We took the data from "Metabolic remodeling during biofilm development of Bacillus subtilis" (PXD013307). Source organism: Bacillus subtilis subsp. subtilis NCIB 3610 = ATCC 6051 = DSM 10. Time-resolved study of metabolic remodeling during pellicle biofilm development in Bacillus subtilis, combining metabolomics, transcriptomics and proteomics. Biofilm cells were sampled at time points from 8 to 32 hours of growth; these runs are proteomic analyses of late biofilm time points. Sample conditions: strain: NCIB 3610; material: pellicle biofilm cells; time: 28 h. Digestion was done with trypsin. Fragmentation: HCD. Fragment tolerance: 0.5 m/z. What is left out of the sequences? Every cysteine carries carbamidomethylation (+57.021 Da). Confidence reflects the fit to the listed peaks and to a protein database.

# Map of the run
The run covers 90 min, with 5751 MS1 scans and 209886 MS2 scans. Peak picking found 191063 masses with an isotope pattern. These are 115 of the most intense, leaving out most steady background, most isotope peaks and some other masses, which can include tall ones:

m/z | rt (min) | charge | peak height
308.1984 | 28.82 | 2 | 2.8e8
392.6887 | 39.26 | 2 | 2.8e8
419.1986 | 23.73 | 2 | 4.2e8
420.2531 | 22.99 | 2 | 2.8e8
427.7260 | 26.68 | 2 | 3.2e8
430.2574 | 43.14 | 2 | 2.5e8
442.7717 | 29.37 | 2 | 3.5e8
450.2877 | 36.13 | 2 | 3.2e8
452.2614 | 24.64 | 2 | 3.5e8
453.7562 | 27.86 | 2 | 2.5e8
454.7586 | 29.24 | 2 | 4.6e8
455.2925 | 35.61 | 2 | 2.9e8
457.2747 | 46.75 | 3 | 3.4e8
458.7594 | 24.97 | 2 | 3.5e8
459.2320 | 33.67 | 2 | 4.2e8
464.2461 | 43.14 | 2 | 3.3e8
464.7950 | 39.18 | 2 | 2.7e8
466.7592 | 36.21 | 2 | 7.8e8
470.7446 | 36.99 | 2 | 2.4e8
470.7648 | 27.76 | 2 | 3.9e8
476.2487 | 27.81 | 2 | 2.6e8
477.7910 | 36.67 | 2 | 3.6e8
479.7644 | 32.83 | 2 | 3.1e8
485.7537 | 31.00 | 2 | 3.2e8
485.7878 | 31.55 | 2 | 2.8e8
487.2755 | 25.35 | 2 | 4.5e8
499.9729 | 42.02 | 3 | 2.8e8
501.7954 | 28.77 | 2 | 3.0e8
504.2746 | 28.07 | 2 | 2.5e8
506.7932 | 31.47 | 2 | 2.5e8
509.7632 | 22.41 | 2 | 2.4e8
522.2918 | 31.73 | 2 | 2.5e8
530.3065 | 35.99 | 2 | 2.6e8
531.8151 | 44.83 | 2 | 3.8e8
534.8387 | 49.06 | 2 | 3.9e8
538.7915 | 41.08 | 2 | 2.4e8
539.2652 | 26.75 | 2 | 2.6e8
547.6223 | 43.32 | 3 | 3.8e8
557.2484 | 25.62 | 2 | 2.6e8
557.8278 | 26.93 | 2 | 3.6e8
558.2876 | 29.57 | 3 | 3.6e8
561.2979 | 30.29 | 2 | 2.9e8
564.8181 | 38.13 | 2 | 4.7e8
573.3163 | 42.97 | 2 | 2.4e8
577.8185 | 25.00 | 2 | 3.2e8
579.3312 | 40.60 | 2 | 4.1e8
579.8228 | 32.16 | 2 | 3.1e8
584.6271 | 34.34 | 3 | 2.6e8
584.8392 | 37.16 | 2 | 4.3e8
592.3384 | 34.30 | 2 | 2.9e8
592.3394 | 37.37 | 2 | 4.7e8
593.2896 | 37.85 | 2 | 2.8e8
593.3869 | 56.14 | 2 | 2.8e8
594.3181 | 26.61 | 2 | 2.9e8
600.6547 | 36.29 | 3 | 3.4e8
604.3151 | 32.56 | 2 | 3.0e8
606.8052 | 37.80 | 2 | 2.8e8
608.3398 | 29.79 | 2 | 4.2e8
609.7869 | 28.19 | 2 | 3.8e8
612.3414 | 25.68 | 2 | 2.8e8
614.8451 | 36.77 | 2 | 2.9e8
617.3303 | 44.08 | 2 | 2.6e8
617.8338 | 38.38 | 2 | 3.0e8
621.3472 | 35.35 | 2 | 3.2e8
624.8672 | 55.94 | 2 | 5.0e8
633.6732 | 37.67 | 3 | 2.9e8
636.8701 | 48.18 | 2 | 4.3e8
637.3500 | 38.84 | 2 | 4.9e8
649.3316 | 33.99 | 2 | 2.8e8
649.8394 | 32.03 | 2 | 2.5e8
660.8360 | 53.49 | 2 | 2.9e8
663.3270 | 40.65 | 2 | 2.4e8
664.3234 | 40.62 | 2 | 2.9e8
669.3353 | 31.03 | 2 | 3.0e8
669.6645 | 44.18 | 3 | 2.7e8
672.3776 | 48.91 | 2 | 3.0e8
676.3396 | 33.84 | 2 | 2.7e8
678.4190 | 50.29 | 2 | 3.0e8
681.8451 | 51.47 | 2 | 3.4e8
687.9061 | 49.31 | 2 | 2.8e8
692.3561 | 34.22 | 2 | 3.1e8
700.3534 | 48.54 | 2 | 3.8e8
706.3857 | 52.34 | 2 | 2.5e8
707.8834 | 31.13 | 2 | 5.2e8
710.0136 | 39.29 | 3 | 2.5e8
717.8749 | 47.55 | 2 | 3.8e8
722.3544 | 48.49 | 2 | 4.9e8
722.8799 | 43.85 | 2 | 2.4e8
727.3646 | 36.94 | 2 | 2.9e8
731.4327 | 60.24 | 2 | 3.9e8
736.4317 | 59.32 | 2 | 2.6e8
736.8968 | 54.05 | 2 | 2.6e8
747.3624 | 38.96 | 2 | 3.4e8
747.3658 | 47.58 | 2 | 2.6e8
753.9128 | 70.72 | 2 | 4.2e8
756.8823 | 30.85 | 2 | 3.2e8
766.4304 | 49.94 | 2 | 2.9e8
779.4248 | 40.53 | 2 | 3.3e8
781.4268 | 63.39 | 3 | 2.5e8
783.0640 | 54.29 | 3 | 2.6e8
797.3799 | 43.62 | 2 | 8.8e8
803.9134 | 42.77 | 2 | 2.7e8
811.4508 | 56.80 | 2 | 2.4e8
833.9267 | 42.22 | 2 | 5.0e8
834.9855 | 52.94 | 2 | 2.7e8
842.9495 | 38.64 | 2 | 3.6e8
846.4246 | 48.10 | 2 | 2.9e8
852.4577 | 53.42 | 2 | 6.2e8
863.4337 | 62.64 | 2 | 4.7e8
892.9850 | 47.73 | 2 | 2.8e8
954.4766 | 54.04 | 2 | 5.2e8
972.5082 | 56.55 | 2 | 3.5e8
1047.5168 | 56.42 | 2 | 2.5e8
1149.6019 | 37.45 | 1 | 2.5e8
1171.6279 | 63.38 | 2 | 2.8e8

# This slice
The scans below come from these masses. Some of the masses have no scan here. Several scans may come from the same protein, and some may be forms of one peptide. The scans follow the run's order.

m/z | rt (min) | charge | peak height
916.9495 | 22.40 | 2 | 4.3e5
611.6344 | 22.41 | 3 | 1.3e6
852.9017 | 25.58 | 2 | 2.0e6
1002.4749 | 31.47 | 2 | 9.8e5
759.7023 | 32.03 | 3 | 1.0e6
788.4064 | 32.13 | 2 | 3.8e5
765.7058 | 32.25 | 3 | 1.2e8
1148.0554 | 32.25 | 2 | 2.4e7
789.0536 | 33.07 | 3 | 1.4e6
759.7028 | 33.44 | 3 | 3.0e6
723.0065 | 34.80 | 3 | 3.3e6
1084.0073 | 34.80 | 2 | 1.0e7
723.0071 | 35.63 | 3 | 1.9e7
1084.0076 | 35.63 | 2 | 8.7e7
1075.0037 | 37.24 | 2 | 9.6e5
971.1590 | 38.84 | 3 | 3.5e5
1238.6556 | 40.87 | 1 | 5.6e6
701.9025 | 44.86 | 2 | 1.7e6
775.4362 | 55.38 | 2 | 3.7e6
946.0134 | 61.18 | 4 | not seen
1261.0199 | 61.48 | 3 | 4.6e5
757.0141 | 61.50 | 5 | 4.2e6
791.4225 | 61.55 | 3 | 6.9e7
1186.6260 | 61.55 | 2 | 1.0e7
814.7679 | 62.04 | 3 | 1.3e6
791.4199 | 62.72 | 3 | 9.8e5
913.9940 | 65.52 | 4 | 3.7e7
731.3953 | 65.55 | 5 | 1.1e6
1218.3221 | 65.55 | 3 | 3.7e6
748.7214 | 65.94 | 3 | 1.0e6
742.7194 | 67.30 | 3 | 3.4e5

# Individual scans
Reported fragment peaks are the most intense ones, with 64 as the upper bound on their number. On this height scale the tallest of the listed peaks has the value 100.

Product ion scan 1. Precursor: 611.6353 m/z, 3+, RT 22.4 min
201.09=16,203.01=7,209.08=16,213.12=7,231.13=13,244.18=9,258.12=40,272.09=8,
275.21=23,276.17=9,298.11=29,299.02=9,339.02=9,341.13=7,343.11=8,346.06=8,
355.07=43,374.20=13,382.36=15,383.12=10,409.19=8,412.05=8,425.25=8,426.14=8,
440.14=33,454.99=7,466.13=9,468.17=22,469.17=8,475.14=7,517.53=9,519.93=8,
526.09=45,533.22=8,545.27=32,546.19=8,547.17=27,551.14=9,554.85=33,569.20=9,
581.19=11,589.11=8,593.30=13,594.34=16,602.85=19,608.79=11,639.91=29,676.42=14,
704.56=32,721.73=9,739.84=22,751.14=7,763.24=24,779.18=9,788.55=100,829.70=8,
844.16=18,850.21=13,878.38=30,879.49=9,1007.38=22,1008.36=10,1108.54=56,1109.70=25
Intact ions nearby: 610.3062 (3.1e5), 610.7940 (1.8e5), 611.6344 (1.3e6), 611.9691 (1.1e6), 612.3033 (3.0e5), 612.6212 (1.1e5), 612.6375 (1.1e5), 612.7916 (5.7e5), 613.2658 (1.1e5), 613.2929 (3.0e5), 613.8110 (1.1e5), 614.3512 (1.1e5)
Rank 1: GAEPAEGITEDSSNTVKK
Conf.: almost certain
Fragment assignments: 258.12: b3; 275.21: y2; 355.07: b4; 374.20: y3; 382.36: y7++; 440.14: y8++; 475.14: y4; 526.09: y15+++; 554.85: y10++; 569.20: y16+++; 589.11: y5; 639.91: y12++; 676.42: y6; 704.56: y13++; 739.84: y14++; 763.24: y7; 788.55: y15++; 844.16: b17++ or y16-H2O++; 878.38: y8; 879.49: y8 iso1; 1007.38: y9; 1008.36: y9 iso1; 1108.54: y10; 1109.70: y10 iso1

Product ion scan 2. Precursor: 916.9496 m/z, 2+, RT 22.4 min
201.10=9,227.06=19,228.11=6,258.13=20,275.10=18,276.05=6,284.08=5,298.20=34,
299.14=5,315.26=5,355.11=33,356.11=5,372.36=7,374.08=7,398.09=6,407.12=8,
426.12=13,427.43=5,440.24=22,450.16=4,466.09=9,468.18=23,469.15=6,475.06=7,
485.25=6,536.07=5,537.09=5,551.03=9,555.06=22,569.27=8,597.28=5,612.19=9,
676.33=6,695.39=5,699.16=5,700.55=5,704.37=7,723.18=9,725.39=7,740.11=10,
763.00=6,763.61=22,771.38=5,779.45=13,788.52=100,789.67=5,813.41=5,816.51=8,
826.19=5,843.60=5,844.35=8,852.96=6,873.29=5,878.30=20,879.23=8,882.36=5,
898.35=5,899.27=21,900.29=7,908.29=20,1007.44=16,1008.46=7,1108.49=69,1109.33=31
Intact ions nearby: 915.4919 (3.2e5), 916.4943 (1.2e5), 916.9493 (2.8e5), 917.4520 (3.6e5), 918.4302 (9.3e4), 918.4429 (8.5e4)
The same neutral mass as scan 1, at another charge and at about the same time. The peaks in common include that scan's y3, y6, y8, y9, y10, y13++, y14++ and y15++.
Rank 1: GAEPAEGITEDSSNTVKK
Conf.: almost certain
Fragment assignments: 258.13: b3 or y2-NH3; 275.10: y2; 355.11: b4; 374.08: y3; 398.09: a5; 426.12: b5; 537.09: b6-H2O; 555.06: b6 or y10++; 612.19: b7; 676.33: y6; 704.37: y13++; 725.39: b8; 740.11: y14++; 779.45: y15-H2O++; 788.52: y15++; 826.19: b9; 852.96: y16++; 878.30: y8; 879.23: y8 iso1; 1007.44: y9; 1008.46: y9 iso1; 1108.49: y10; 1109.33: y10 iso1

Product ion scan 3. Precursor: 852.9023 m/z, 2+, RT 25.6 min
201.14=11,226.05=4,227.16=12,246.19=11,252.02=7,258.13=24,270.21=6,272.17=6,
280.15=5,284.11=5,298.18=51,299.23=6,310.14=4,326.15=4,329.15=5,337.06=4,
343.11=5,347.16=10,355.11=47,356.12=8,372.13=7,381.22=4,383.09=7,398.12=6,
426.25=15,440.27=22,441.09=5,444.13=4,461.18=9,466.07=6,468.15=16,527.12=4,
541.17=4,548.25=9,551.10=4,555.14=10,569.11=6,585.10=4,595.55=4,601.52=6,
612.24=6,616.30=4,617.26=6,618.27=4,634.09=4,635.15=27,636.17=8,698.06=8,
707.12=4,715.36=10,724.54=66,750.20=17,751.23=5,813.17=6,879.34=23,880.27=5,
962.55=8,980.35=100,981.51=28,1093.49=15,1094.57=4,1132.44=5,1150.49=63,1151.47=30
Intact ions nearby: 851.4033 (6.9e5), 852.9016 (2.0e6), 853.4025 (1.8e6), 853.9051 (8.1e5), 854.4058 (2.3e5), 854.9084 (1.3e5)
Compared with scan 1, this peptide measures about 128.09 Da lighter. Shared peaks include that scan's b3 and b4. Shifted by that mass: scan 1's y3 to 246.19 (y2 here), y4 to 347.16 (y3 here), y5 to 461.18 (y4 here), y6 to 548.25 (y5 here), y7 to 635.15 (y6 here).
Rank 1: GAEPAEGITEDSSNTVK
Conf.: almost certain
Fragment assignments: 246.19: y2; 258.13: b3; 329.15: y3-H2O; 337.06: b4-H2O; 347.16: y3; 355.11: b4; 356.12: b4 iso1; 398.12: a5; 426.25: b5; 440.27: y8++; 444.13: y4-NH3; 461.18: y4; 527.12: a6; 548.25: y5; 555.14: b6; 612.24: b7; 617.26: y6-H2O; 635.15: y6; 636.17: y6 iso1; 715.36: y14-H2O++; 724.54: y14++; 750.20: y7; 751.23: y7 iso1; 879.34: y8; 880.27: y8 iso1; 980.35: y9; 981.51: y9 iso1; 1093.49: y10; 1094.57: y10 iso1; 1132.44: y11-H2O; 1150.49: y11; 1151.47: y11 iso1

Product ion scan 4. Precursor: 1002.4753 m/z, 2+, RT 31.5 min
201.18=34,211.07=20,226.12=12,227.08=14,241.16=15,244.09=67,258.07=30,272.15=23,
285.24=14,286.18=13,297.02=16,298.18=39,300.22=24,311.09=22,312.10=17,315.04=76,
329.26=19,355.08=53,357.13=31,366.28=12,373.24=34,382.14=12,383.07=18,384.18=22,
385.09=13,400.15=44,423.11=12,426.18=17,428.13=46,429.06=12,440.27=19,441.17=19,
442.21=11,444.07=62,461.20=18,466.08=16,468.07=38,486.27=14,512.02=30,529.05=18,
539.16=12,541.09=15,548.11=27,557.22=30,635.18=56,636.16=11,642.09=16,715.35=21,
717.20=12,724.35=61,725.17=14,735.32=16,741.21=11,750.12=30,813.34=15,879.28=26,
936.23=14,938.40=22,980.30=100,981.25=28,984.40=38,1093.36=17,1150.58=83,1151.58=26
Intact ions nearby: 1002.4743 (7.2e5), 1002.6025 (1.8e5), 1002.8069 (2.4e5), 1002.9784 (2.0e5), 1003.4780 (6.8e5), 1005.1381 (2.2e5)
Against scan 3, this peptide measures about 299.15 Da heavier. Recurring here: that scan's y5, y6, y7, y8, y9, y10, y11 and y14++. Moved by the same mass: that scan's b3 to 557.22 (b6 here).
Rank 1: ALDGAEPAEGITEDSSNTVK
Conf.: almost certain
Fragment assignments: 272.15: a3; 300.22: b3; 357.13: b4; 400.15: a5; 428.13: b5; 429.06: b5 iso1; 461.20: y4; 529.05: a6; 539.16: b6-H2O; 548.11: y5; 557.22: b6; 635.18: y6; 724.35: y14++; 750.12: y7; 879.28: y8; 980.30: y9; 981.25: y9 iso1; 1093.36: y10; 1150.58: y11; 1151.58: y11 iso1

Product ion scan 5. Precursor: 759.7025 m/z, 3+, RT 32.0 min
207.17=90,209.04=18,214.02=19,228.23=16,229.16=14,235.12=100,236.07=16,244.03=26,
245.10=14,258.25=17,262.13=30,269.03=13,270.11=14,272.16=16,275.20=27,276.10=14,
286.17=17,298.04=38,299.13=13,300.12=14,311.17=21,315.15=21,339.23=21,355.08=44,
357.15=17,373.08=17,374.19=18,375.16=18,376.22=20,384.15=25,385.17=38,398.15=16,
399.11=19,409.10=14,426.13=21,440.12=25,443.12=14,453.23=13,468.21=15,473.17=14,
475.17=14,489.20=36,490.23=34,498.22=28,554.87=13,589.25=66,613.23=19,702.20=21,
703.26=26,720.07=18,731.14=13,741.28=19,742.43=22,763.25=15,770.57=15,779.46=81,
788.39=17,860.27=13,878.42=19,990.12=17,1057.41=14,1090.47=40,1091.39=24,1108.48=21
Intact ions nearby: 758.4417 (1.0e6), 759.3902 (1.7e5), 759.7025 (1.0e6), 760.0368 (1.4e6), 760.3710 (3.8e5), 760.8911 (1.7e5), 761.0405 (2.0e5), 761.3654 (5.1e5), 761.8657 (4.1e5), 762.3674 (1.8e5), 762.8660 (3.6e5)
Rank 1: YALDGAEPAE(-18.01)GITEDSSNTVKK
Conf.: less likely
Other contenders: YALDGAEPAEGIT(-18.01)EDSSNTVKK, less likely; YALDGAEPAEGITE(-18.01)DSSNTVKK, less likely; YALDGAEPAEGITED(-18.01)SSNTVKK, less likely
Fragment assignments, taking the likeliest candidate: 207.17: a2; 235.12: b2; 275.20: y2; 374.19: y3; 475.17: y4; 554.87: y10++; 589.25: y5; 702.20: b7-H2O; 731.14: y14++; 763.25: y7; 779.46: y15++; 878.42: y8; 1090.47: y10-H2O; 1091.39: y10-H2O iso1; 1108.48: y10

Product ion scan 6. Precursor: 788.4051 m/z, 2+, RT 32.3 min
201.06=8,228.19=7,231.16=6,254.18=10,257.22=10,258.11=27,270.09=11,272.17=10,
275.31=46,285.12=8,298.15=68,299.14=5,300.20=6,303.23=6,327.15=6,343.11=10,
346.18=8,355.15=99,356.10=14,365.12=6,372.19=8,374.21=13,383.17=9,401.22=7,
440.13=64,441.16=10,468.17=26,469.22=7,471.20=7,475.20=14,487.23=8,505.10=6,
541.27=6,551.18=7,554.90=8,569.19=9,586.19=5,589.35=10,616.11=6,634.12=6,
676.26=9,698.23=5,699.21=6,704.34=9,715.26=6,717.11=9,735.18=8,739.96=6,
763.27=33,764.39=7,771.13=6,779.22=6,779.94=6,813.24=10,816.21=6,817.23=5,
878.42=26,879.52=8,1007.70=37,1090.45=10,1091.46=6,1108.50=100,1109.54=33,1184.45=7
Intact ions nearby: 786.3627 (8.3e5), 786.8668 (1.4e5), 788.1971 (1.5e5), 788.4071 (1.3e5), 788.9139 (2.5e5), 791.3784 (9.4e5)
Against scan 1, this peptide measures about 257.09 Da lighter. Shared peaks include that scan's y6, y7, y8, y9, y10, y10++, y13++ and y14++.
Rank 1: PAEGITEDSSNTVKK
Conf.: highly likely
Fragment assignments: 257.22: y2-H2O; 258.11: y2-NH3; 270.09: a3; 275.31: y2; 298.15: b3; 327.15: a4; 355.15: b4; 356.10: b4 iso1; 374.21: y3; 440.13: y8++ or a5; 468.17: b5; 469.22: b5 iso1; 475.20: y4; 541.27: a6; 551.18: b6-H2O; 554.90: y10++; 569.19: b6; 589.35: y5; 676.26: y6; 698.23: b7; 704.34: y13++; 739.96: y14++; 763.27: y7; 764.39: y7 iso1; 813.24: b8; 878.42: y8; 879.52: y8 iso1; 1007.70: y9; 1090.45: y10-H2O; 1108.50: y10; 1109.54: y10 iso1; 1184.45: b12-H2O

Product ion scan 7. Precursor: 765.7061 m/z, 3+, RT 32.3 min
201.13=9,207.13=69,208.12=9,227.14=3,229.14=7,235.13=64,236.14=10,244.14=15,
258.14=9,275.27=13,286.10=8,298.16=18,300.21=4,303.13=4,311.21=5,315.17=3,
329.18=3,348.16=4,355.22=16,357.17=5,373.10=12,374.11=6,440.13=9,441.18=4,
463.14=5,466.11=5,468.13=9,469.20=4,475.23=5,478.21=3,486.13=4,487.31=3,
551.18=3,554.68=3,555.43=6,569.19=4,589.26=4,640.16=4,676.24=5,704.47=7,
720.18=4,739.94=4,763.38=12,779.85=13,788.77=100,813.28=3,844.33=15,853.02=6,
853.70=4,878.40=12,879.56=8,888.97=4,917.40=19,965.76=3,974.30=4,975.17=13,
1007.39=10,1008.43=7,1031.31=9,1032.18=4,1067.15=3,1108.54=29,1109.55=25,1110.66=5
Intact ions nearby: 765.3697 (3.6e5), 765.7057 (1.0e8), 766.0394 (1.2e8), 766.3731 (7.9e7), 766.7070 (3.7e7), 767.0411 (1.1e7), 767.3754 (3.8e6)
Against scan 2, the neutral mass is about 462.21 Da heavier. Shared peaks include that scan's y2, y8, y9, y10, y13++, y14++, y15++ and y16++.
Rank 1: YALDGAEPAEGITEDSSNTVKK
Conf.: almost certain
Fragment assignments: 207.13: a2; 235.13: b2; 258.14: y2-NH3; 275.27: y2; 348.16: b3; 463.14: b4; 475.23: y4; 589.26: y5; 704.47: y13++; 739.94: y14++; 763.38: y7; 779.85: y15-NH3++ or y15-H2O++; 788.77: y15++; 853.02: y16++; 878.40: y8; 879.56: y8 iso1; 917.40: y18++; 1007.39: y9; 1008.43: y9 iso1; 1031.31: y20++; 1108.54: y10; 1109.55: y10 iso1

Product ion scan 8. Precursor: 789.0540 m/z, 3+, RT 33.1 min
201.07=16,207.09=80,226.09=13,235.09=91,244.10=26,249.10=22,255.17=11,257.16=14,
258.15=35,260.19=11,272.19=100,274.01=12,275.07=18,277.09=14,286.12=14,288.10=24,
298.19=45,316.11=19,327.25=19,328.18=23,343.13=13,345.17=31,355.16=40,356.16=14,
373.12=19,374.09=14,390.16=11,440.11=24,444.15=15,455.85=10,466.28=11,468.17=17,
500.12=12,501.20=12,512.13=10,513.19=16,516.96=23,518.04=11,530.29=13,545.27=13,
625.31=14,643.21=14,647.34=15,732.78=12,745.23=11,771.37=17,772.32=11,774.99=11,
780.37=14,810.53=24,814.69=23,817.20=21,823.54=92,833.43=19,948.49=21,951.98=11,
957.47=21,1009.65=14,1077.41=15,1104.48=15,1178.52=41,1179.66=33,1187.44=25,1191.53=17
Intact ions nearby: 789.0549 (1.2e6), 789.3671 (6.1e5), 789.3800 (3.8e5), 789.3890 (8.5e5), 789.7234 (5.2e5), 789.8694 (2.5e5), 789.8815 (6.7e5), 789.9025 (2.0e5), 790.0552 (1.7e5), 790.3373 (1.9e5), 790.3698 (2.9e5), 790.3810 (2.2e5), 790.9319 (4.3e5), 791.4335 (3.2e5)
Against scan 7, the neutral mass is about 70.04 Da heavier. Recurring here: scan 7's b2. Moved by the same mass: scan 7's y2 to 345.17, y4 to 545.27, y7 to 833.43, y8 to 948.49, y9 to 1077.41.
Rank 1: YALDGAEPAEGITEDSSNTVK(+70.04)K
Conf.: more likely than not
Other contenders: YALDGAEPAEGITEDSSNTVKK(+70.04), less likely
Fragment assignments, taking the likeliest candidate: 207.09: a2; 235.09: b2; 328.18: y2-NH3; 345.17: y2; 545.27: y4; 774.99: y14++; 810.53: b16++; 823.54: y15++; 833.43: y7; 948.49: y8; 951.98: y18++; 1009.65: y19++; 1077.41: y9; 1178.52: y10; 1179.66: y10 iso1; 1187.44: b12

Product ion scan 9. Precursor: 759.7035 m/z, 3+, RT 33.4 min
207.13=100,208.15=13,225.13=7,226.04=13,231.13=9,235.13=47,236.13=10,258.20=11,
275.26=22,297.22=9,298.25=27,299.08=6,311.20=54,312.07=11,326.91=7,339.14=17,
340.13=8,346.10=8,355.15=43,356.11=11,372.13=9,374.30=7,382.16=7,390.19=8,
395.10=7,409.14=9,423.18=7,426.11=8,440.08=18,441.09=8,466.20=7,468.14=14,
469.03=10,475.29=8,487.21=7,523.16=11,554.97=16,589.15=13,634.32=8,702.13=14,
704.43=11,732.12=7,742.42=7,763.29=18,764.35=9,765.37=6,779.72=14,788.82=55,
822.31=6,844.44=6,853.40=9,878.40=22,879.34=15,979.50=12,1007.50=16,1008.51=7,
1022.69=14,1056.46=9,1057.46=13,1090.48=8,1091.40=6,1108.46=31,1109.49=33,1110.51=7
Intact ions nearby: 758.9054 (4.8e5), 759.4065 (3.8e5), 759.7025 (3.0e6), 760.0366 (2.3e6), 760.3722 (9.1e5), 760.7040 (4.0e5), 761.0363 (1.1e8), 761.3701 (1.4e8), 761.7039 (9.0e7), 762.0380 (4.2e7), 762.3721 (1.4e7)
Compared with scan 7, this peptide measures about 18.01 Da lighter. The peaks in common include that scan's y4, y5, y7, y8, y9, y10, y13++ and y15++.
Rank 1: YALDGAE(-18.01)PAEGITEDSSNTVKK
Conf.: more likely than not
Other contenders: YALD(-18.01)GAEPAEGITEDSSNTVKK, less likely
Fragment assignments, taking the likeliest candidate: 207.13: a2; 235.13: b2; 258.20: y2-NH3; 275.26: y2; 374.30: y3; 382.16: y7++; 475.29: y4; 554.97: y10++; 589.15: y5; 702.13: b7; 704.43: y13++; 763.29: y7; 764.35: y7 iso1; 788.82: y15++; 878.40: y8; 1007.50: y9; 1008.51: y9 iso1; 1056.46: b11; 1090.48: y10-H2O; 1108.46: y10

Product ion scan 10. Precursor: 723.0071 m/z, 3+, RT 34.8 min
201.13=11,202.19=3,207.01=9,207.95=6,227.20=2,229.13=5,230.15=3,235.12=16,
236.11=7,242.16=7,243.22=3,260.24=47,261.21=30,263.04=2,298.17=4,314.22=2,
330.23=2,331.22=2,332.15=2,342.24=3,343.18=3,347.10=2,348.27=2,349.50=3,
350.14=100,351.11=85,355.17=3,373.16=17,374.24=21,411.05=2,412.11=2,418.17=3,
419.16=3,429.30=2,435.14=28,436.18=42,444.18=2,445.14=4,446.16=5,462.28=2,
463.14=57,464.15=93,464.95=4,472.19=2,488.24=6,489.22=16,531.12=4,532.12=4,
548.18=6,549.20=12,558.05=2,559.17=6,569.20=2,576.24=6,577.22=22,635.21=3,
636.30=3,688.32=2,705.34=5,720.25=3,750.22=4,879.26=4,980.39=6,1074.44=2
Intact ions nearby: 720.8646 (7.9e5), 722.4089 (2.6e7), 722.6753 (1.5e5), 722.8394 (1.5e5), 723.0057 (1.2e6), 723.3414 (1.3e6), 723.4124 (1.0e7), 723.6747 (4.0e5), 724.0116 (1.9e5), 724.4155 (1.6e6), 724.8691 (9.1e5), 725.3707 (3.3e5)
Relative to scan 7, this peptide measures about 128.10 Da lighter. Shared peaks include scan 7's b2 and b4. Shifted by that mass: that scan's y7 to 635.21 (y6 here), y8 to 750.22 (y7 here), y9 to 879.26 (y8 here), y10 to 980.39 (y9 here).
Rank 1: YALDGAEPAEGITEDSSNTVK
Conf.: highly likely
Fragment assignments: 207.01: a2; 229.13: y2-NH3; 235.12: b2; 435.14: a4; 445.14: b4-H2O; 463.14: b4; 548.18: y5; 635.21: y6; 720.25: b7; 750.22: y7; 879.26: y8; 980.39: y9; 1074.44: b11

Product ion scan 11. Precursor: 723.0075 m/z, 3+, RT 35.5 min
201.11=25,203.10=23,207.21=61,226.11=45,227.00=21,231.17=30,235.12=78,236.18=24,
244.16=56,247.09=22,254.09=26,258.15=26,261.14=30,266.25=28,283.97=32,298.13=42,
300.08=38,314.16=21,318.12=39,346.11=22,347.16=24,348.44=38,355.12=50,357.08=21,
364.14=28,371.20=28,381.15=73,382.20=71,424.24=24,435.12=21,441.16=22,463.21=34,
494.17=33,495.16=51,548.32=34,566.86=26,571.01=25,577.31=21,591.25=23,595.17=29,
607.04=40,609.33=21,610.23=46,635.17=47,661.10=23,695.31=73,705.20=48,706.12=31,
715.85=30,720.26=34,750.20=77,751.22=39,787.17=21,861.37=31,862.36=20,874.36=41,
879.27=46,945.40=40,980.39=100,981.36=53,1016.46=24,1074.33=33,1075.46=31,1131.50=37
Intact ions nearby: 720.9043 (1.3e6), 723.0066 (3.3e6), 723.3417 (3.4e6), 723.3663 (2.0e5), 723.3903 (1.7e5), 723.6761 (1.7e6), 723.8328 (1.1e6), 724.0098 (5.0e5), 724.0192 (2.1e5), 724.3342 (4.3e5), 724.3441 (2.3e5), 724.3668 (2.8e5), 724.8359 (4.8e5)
Same precursor as scan 10. The peaks in common include that scan's b4, b7, b11, y5, y6, y7, y8 and y9.
Rank 1: YALDGAEPAEGITEDSSNTVK
Conf.: almost certain
Fragment assignments: 235.12: b2; 347.16: y3; 435.12: a4; 463.21: b4; 548.32: y5; 566.86: y11-H2O++; 591.25: b6; 635.17: y6; 720.26: b7; 750.20: y7; 751.22: y7 iso1; 879.27: y8; 980.39: y9; 981.36: y9 iso1; 1074.33: b11

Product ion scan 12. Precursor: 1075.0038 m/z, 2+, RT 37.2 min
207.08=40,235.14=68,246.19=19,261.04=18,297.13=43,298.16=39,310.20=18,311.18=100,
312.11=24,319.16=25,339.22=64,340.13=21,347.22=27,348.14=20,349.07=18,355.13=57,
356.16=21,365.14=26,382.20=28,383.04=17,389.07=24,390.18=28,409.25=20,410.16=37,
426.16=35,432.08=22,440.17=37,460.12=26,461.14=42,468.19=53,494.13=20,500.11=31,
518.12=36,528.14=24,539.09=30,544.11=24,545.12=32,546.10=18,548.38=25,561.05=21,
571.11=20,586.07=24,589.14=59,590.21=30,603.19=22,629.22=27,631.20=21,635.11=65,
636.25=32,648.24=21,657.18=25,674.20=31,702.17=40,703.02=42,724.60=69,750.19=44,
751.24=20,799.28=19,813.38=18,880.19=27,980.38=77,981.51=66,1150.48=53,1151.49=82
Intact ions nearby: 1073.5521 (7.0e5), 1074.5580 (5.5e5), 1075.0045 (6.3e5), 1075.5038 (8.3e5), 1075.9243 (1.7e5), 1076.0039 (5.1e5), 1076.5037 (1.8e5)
Against scan 10, this peptide measures about 18.01 Da lighter. Recurring here: that scan's b2, y6, y7 and y9. Shifted by that mass: that scan's b7 to 702.17.
Rank 1: YALD(-18.01)GAEPAEGITEDSSNTVK
Conf.: about even
Other contenders: YALDGAE(-18.01)PAEGITEDSSNTVK, less likely; YALDGAEPAE(-18.01)GITEDSSNTVK, less likely
Fragment assignments, taking the likeliest candidate: 207.08: a2; 235.14: b2; 246.19: y2; 347.22: y3; 461.14: y4; 545.12: a6; 635.11: y6; 636.25: y6 iso1; 674.20: a7; 702.17: b7; 750.19: y7; 751.24: y7 iso1; 799.28: b8; 980.38: y9; 1150.48: y11

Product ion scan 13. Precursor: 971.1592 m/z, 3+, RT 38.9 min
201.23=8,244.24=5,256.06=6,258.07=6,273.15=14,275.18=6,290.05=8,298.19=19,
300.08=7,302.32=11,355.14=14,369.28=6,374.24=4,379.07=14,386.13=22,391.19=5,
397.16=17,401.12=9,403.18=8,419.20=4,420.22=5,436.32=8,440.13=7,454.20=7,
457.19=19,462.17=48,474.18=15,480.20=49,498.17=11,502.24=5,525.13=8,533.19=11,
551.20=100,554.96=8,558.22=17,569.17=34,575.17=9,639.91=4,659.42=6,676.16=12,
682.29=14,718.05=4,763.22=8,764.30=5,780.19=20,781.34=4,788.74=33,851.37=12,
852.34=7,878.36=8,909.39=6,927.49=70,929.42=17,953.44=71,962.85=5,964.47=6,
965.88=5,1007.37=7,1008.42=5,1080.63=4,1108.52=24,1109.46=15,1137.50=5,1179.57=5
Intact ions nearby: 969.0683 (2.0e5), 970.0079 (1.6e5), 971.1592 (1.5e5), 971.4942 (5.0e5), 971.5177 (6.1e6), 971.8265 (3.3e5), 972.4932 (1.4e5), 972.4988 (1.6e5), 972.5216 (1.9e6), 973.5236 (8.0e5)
Compared with scan 7, the neutral mass is about 616.36 Da heavier. Recurring here: that scan's y2, y8, y9, y10 and y15++. Moved by the same mass: scan 7's b2 to 851.37 (b7 here), b3 to 964.47 (b8 here).
Rank 1: ATFVK(+70.04)YALDGAEPAEGITEDSSNTVKK
Conf.: more likely than not
Fragment assignments: 258.07: y2-NH3; 275.18: y2; 374.24: y3; 401.12: b4-H2O; 419.20: b4; 457.19: y4-H2O; 569.17: y16+++ or b10++; 639.91: y12++; 676.16: y6; 780.19: b6; 781.34: b6 iso1; 788.74: y15++; 851.37: b7; 852.34: b7 iso1; 878.36: y8; 953.44: b18++; 964.47: b8; 1007.37: y9; 1008.42: y9 iso1; 1108.52: y10; 1109.46: y10 iso1

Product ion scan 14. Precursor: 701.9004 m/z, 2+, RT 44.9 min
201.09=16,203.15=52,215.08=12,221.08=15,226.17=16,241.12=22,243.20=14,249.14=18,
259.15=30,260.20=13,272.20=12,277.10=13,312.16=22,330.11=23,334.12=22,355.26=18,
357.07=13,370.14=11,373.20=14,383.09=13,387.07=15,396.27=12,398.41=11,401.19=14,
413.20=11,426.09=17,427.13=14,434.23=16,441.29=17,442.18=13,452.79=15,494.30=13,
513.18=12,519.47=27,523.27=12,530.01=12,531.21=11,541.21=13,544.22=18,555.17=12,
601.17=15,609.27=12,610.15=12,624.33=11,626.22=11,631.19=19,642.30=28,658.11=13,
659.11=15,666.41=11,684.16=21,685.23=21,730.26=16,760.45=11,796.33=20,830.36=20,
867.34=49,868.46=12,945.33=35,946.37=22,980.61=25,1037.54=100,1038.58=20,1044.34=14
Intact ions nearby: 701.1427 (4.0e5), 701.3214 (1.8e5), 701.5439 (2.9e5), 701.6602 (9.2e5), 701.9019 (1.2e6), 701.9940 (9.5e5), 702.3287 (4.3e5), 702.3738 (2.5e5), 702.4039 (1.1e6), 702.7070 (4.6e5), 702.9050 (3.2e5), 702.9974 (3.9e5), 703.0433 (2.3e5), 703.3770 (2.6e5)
Rank 1: KIIADTPGAIGYLA
Conf.: almost certain
Fragment assignments: 203.15: y2; 355.26: b3; 426.09: b4; 513.18: a5; 523.27: b5-H2O; 541.21: b5; 624.33: b6-H2O; 642.30: b6; 796.33: b8; 867.34: b9; 868.46: b9 iso1; 980.61: b10; 1037.54: b11; 1038.58: b11 iso1

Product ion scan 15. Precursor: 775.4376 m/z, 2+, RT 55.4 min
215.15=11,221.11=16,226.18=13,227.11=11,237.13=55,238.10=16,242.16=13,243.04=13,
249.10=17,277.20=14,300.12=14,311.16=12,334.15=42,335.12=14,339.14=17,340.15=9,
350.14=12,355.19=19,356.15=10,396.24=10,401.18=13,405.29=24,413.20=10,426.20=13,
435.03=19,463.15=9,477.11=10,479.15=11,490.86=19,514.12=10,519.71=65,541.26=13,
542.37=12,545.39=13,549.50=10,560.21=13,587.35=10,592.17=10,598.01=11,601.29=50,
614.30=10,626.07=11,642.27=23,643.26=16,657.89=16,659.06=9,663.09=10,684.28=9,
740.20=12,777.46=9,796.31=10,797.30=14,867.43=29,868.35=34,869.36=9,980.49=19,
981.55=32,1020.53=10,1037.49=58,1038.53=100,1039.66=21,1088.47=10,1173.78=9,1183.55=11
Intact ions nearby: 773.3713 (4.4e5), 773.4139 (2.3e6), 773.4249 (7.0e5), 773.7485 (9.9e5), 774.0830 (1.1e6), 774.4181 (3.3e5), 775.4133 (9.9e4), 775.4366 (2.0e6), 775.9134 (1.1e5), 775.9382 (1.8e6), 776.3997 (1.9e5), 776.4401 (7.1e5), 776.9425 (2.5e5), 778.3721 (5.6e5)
Relative to scan 14, this peptide measures about 147.07 Da heavier. The peaks in common include scan 14's b3, b4, b5, b6, b8, b9, b10 and b11. Moved by the same mass: scan 14's y2 to 350.14 (y3 here).
Rank 1: KIIADTPGAIGYLAF
Conf.: almost certain
Fragment assignments: 237.13: y2; 242.16: b2; 350.14: y3; 355.19: b3; 426.20: b4; 519.71: b11++; 541.26: b5; 601.29: b12++; 614.30: a6; 642.27: b6; 796.31: b8; 867.43: b9; 980.49: b10; 1020.53: b11-NH3; 1037.49: b11; 1183.55: b12-NH3

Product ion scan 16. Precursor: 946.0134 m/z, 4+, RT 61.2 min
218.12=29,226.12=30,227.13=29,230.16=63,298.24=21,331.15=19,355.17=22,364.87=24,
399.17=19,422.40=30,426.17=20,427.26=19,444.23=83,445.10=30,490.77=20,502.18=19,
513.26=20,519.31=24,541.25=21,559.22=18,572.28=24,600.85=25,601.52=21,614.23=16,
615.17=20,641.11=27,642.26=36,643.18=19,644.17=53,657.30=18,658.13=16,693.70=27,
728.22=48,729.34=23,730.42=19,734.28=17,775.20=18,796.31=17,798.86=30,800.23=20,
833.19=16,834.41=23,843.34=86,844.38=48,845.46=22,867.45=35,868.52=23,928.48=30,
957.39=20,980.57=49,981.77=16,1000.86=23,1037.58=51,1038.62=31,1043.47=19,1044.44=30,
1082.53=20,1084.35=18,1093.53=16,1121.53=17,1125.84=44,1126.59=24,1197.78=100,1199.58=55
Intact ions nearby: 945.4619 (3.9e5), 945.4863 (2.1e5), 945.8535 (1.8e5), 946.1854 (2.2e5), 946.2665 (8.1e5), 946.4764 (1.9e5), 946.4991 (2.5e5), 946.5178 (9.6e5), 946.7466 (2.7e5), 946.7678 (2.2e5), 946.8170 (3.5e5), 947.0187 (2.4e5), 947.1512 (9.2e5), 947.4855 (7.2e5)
Against scan 15, this peptide measures about 2231.16 Da heavier. Shared peaks include scan 15's b5, b6, b8, b9, b10, b11, b11++ and b12++.
Rank 1: KIIADTPGAIGYLAFSYLTDDKVTALSIDGVKPEAK
Conf.: almost certain
Fragment assignments: 218.12: y2; 355.17: b3; 364.87: y7++; 422.40: y8++; 426.17: y4-H2O or b4; 444.23: y4; 445.10: y4 iso1; 490.77: b10++; 519.31: b11++; 541.25: b5; 572.28: y5; 600.85: b12++; 642.26: b6; 643.18: b6 iso1; 657.30: b13++; 728.22: y7; 729.34: y7 iso1; 796.31: b8; 843.34: y8; 844.38: y8 iso1; 867.45: b9; 868.52: b9 iso1; 980.57: b10; 1000.86: y19++; 1037.58: b11; 1038.62: b11 iso1; 1043.47: y10; 1082.53: y20++; 1125.84: y21++; 1199.58: y22++

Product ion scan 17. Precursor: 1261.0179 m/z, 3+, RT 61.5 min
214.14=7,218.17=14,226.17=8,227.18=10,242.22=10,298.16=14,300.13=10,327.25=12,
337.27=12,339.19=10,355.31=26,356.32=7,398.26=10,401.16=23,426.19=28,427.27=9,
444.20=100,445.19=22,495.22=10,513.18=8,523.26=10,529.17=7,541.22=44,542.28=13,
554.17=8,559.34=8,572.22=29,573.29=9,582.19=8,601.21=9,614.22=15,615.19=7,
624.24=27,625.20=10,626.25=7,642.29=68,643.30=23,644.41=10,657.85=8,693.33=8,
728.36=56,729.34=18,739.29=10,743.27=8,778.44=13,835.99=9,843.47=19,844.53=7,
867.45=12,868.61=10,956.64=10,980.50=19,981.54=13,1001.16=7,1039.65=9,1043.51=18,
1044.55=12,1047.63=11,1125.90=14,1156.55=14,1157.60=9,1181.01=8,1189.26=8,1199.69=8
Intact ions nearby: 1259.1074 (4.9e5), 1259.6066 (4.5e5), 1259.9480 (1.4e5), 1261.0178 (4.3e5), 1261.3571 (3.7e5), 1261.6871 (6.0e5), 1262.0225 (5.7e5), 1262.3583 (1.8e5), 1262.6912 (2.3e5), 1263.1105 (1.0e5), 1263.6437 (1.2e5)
The same neutral mass as scan 16, in a different charge state and at about the same time. Recurring here: scan 16's b9, b10, y2, y4, y5, y7, y8 and y10.
Rank 1: KIIADTPGAIGYLAFSYLTDDKVTALSIDGVKPEAK
Conf.: almost certain
Fragment assignments: 214.14: a2; 218.17: y2; 242.22: b2; 327.25: a3; 337.27: b3-H2O; 355.31: b3; 356.32: b3 iso1; 398.26: a4; 426.19: b4; 427.27: b4 iso1; 444.20: y4; 445.19: y4 iso1; 523.26: b5-H2O; 541.22: b5; 542.28: b5 iso1; 554.17: y5-H2O; 572.22: y5; 573.29: y5 iso1; 642.29: b6; 643.30: b6 iso1; 657.85: b13++; 693.33: b14++; 728.36: y7; 729.34: y7 iso1; 739.29: b7; 778.44: y15++ or b8-H2O; 835.99: y16++; 843.47: y8; 844.53: y8 iso1; 867.45: b9; 980.50: b10; 981.54: b10 iso1; 1043.51: y10; 1044.55: y10 iso1; 1156.55: y11; 1157.60: y11 iso1

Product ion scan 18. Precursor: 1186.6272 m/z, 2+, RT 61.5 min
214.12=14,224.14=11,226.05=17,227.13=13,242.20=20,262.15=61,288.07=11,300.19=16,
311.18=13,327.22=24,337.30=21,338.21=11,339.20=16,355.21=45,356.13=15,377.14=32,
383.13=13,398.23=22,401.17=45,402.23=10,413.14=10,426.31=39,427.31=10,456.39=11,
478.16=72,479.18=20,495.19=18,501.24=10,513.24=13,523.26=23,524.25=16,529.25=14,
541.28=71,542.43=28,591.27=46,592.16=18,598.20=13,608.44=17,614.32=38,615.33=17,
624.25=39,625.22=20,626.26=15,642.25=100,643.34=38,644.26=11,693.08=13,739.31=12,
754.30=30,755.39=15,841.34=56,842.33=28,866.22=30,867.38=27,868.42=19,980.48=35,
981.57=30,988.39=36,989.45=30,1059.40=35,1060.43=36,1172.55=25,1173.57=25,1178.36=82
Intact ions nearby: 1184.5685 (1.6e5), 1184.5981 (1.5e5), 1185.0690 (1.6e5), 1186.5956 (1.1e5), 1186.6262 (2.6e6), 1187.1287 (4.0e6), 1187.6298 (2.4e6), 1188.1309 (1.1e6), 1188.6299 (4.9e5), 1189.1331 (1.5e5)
Against scan 15, this peptide measures about 822.38 Da heavier. Recurring here: that scan's b2, b3, b4, b5, b6 and b10. Moved by the same mass: scan 15's y2 to 1059.40 (y9 here), y3 to 1172.55 (y10 here).
Rank 1: KIIADTPGAIGYLAFSYLTDDK
Conf.: almost certain
Fragment assignments: 214.12: a2; 224.14: b2-H2O; 242.20: b2; 262.15: y2; 327.22: a3; 337.30: b3-H2O; 355.21: b3; 356.13: b3 iso1; 377.14: y3; 398.23: a4; 426.31: b4; 427.31: b4 iso1; 478.16: y4; 479.18: y4 iso1; 513.24: a5; 523.26: b5-H2O; 541.28: b5; 542.43: b5 iso1; 591.27: y5; 592.16: y5 iso1; 614.32: a6; 624.25: b6-H2O; 642.25: b6; 643.34: b6 iso1; 739.31: b7; 754.30: y6; 755.39: y6 iso1; 841.34: y7; 842.33: y7 iso1; 866.22: y16++; 980.48: b10; 988.39: y8; 1059.40: y9; 1172.55: y10

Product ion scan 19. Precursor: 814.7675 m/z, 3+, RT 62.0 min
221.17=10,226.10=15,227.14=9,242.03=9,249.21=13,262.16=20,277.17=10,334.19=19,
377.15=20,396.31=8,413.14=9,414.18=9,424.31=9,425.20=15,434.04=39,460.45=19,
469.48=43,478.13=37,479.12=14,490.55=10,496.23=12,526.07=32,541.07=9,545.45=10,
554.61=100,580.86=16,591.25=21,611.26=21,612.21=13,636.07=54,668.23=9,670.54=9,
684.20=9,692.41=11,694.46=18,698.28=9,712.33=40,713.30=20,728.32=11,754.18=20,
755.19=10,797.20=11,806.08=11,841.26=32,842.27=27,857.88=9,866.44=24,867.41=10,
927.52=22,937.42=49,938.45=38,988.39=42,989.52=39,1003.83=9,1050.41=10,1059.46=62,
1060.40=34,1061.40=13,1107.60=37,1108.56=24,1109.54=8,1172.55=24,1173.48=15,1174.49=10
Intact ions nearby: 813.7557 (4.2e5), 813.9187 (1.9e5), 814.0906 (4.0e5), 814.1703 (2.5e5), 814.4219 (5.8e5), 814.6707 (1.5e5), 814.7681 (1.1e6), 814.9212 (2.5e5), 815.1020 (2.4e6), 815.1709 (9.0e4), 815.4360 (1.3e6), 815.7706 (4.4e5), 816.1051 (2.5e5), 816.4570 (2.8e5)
Relative to scan 18, this peptide measures about 70.04 Da heavier. The peaks in common include scan 18's y3, y4, y5, y6, y7, y8, y9 and y10. Shifted by that mass: that scan's b3 to 425.20, b4 to 496.23, b5 to 611.26, b6 to 712.33, b10 to 1050.41.
Rank 1: K(+70.04)IIADTPGAIGYLAFSYLTDDK
Conf.: more likely than not
Fragment assignments: 262.16: y2; 377.15: y3; 425.20: b3; 434.04: b8++; 469.48: b9++; 478.13: y4; 479.12: y4 iso1; 496.23: b4; 526.07: b10++; 554.61: b11++; 591.25: y5; 611.26: b5; 636.07: b12++; 668.23: y11++; 692.41: b13++; 712.33: b6; 713.30: b6 iso1; 728.32: b14++; 754.18: y6; 755.19: y6 iso1; 841.26: y7; 866.44: b8; 867.41: b8 iso1; 937.42: b9; 938.45: b9 iso1; 988.39: y8; 1050.41: b10; 1059.46: y9; 1060.40: y9 iso1; 1107.60: b11; 1108.56: b11 iso1; 1172.55: y10; 1173.48: y10 iso1

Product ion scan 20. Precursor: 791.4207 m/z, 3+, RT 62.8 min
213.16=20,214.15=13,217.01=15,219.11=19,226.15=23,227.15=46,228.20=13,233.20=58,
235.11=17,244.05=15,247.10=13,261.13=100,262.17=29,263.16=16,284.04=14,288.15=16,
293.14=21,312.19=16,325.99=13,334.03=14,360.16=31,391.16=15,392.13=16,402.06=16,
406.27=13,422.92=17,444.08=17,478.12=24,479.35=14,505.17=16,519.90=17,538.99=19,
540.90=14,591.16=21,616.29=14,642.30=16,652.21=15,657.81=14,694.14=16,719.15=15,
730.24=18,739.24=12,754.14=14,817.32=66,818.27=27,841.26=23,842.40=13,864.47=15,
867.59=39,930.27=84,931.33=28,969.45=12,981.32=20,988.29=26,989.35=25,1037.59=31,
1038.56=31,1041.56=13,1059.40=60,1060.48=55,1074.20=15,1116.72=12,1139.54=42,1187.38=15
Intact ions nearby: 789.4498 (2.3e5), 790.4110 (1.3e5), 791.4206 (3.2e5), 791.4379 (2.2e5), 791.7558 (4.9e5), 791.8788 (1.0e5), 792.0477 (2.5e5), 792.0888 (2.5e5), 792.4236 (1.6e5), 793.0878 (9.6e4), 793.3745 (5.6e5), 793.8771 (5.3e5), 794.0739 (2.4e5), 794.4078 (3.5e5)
Same neutral mass as scan 18, at another charge. The peaks in common include scan 18's b6, b7, y4, y5, y6, y7, y8 and y9.
Rank 1: KIIADTPGAIGYLAFSYLTDDK
Conf.: almost certain
Fragment assignments: 244.05: y2-H2O; 478.12: y4; 591.16: y5; 642.30: b6; 657.81: b13++; 739.24: b7; 754.14: y6; 817.32: y15++; 841.26: y7; 842.40: y7 iso1; 867.59: b9; 988.29: y8; 1037.59: b11; 1059.40: y9

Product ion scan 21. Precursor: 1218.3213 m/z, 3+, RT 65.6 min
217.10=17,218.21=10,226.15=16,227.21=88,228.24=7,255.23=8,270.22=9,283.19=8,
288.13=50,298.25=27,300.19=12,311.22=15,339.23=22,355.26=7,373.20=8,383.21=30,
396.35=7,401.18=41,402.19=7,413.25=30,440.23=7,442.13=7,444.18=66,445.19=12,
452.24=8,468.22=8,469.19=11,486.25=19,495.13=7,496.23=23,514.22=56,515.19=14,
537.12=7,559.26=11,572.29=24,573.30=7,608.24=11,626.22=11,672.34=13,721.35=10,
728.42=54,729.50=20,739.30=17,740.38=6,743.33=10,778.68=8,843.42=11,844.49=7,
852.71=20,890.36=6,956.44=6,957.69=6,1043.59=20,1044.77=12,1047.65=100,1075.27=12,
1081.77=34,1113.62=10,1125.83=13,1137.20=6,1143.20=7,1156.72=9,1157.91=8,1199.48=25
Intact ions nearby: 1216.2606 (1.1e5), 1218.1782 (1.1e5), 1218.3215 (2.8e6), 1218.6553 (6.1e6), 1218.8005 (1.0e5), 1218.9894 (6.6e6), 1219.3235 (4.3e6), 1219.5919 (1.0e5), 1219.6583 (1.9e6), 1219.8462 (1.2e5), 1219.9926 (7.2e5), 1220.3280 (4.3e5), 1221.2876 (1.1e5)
Compared with scan 16, the neutral mass is about 128.08 Da lighter. The peaks in common include that scan's y4, y5, y7, y8, y10, y21++ and y22++. Shifted by that mass: scan 16's b3 to 227.21 (b2 here), b5 to 413.25 (b4 here), b6 to 514.22 (b5 here), b9 to 739.30 (b8 here).
Rank 1: IIADTPGAIGYLAFSYLTDDKVTALSIDGVKPEAK
Conf.: almost certain
Fragment assignments: 227.21: b2; 270.22: a3; 298.25: b3; 413.25: b4; 444.18: y4; 445.19: y4 iso1; 486.25: a5; 496.23: b5-H2O; 514.22: b5; 515.19: b5 iso1; 572.29: y5; 573.30: y5 iso1; 721.35: b8-H2O; 728.42: y7; 729.50: y7 iso1; 739.30: b8; 740.38: b8 iso1; 778.68: y15++; 843.42: y8; 844.49: y8 iso1; 956.44: y9; 1043.59: y10; 1044.77: y10 iso1; 1047.65: y30+++; 1081.77: y20++; 1113.62: b21++; 1125.83: y21++; 1156.72: y11; 1157.91: y11 iso1; 1199.48: y22++

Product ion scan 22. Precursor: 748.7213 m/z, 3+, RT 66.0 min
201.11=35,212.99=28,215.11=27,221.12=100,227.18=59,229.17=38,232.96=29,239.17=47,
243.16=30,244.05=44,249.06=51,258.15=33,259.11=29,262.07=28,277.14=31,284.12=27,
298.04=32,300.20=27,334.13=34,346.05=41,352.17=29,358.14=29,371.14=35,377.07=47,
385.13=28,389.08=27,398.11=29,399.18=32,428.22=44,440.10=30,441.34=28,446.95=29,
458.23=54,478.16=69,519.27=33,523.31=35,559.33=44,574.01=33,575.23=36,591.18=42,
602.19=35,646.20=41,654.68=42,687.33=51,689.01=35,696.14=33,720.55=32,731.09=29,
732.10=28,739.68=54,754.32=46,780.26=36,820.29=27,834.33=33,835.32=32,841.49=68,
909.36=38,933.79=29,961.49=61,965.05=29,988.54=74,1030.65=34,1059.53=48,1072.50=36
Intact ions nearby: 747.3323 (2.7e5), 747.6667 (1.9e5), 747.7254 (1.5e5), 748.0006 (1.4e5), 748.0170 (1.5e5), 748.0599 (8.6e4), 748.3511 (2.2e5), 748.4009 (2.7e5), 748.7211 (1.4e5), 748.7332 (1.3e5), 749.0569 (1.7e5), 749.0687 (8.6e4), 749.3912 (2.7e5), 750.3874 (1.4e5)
Relative to scan 18, this peptide measures about 128.10 Da lighter. Shared peaks include scan 18's y2, y3, y4, y5, y6, y7, y8 and y9. Moved by the same mass: that scan's b3 to 227.18 (b2 here), b4 to 298.04 (b3 here).
Rank 1: IIADTPGAIGYLAFSYLTDDK
Conf.: almost certain
Fragment assignments: 227.18: b2; 262.07: y2; 298.04: b3; 377.07: y3; 385.13: a4; 478.16: y4; 591.18: y5; 754.32: y6; 841.49: y7; 909.36: b10; 965.05: y18-H2O++; 988.54: y8; 1059.53: y9; 1072.50: b11

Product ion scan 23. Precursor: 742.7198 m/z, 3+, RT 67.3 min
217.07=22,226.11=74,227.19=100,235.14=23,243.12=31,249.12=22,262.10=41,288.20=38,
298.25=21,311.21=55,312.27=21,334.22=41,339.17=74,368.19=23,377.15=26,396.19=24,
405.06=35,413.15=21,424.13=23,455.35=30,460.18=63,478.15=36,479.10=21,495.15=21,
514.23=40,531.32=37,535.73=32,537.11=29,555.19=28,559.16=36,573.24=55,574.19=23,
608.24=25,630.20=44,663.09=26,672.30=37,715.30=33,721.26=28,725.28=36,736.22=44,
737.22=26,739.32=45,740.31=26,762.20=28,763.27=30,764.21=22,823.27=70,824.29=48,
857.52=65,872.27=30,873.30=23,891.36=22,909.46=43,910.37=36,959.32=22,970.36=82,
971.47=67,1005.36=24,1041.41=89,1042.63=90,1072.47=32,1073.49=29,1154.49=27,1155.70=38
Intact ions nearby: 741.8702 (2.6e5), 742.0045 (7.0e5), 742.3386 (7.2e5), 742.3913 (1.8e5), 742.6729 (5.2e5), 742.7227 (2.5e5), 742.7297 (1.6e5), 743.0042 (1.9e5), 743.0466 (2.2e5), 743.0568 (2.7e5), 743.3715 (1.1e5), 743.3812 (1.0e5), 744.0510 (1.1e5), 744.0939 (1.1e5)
Rank 1: unassigned

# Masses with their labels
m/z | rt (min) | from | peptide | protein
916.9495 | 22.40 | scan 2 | GAEPAEGITEDSSNTVKK | pstS
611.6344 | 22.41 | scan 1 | GAEPAEGITEDSSNTVKK | pstS
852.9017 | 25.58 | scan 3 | GAEPAEGITEDSSNTVK | pstS
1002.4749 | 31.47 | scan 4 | ALDGAEPAEGITEDSSNTVK | pstS
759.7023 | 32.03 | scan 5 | YALDGAEPAE(-18.01)GITEDSSNTVKK (only a guess) | pstS, if the peptide is right
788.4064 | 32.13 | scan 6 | PAEGITEDSSNTVKK | pstS
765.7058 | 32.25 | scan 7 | YALDGAEPAEGITEDSSNTVKK | pstS
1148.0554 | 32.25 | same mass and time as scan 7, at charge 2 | YALDGAEPAEGITEDSSNTVKK | pstS
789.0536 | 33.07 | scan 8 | YALDGAEPAEGITEDSSNTVK(+70.04)K (uncertain) | pstS, if the peptide is right
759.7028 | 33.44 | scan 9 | YALDGAE(-18.01)PAEGITEDSSNTVKK (uncertain) | pstS, if the peptide is right
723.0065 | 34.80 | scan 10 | YALDGAEPAEGITEDSSNTVK | pstS
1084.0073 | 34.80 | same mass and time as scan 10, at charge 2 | YALDGAEPAEGITEDSSNTVK | pstS
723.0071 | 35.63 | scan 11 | YALDGAEPAEGITEDSSNTVK | pstS
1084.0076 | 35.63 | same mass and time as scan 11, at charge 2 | YALDGAEPAEGITEDSSNTVK | pstS
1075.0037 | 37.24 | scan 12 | YALD(-18.01)GAEPAEGITEDSSNTVK (site uncertain) | pstS
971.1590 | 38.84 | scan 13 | ATFVK(+70.04)YALDGAEPAEGITEDSSNTVKK (uncertain) | pstS, if the peptide is right
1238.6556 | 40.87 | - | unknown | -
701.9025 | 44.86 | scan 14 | KIIADTPGAIGYLA | pstS
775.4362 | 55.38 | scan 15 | KIIADTPGAIGYLAF | pstS
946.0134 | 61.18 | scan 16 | KIIADTPGAIGYLAFSYLTDDKVTALSIDGVKPEAK | pstS
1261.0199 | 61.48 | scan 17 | KIIADTPGAIGYLAFSYLTDDKVTALSIDGVKPEAK | pstS
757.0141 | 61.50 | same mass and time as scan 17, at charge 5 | KIIADTPGAIGYLAFSYLTDDKVTALSIDGVKPEAK | pstS
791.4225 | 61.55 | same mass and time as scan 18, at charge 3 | KIIADTPGAIGYLAFSYLTDDK | pstS
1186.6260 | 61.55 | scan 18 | KIIADTPGAIGYLAFSYLTDDK | pstS
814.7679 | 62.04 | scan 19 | K(+70.04)IIADTPGAIGYLAFSYLTDDK (uncertain) | pstS, if the peptide is right
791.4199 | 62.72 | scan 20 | KIIADTPGAIGYLAFSYLTDDK | pstS
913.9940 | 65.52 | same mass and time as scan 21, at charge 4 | IIADTPGAIGYLAFSYLTDDKVTALSIDGVKPEAK | pstS
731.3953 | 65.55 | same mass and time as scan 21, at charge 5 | IIADTPGAIGYLAFSYLTDDKVTALSIDGVKPEAK | pstS
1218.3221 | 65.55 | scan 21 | IIADTPGAIGYLAFSYLTDDKVTALSIDGVKPEAK | pstS
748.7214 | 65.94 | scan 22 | IIADTPGAIGYLAFSYLTDDK | pstS
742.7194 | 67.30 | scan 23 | unknown | -

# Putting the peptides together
- Scans 1, 2, 3, 4, 6, 7, 10, 11, 12, 14, 15, 16, 17, 18, 20, 21 and 22: 12 peptides of Phosphate-binding protein PstS (pstS, P46338). These scans cover residues 180-236 of its 300 residues. Scans 5, 8, 9, 13 and 19 may belong here too.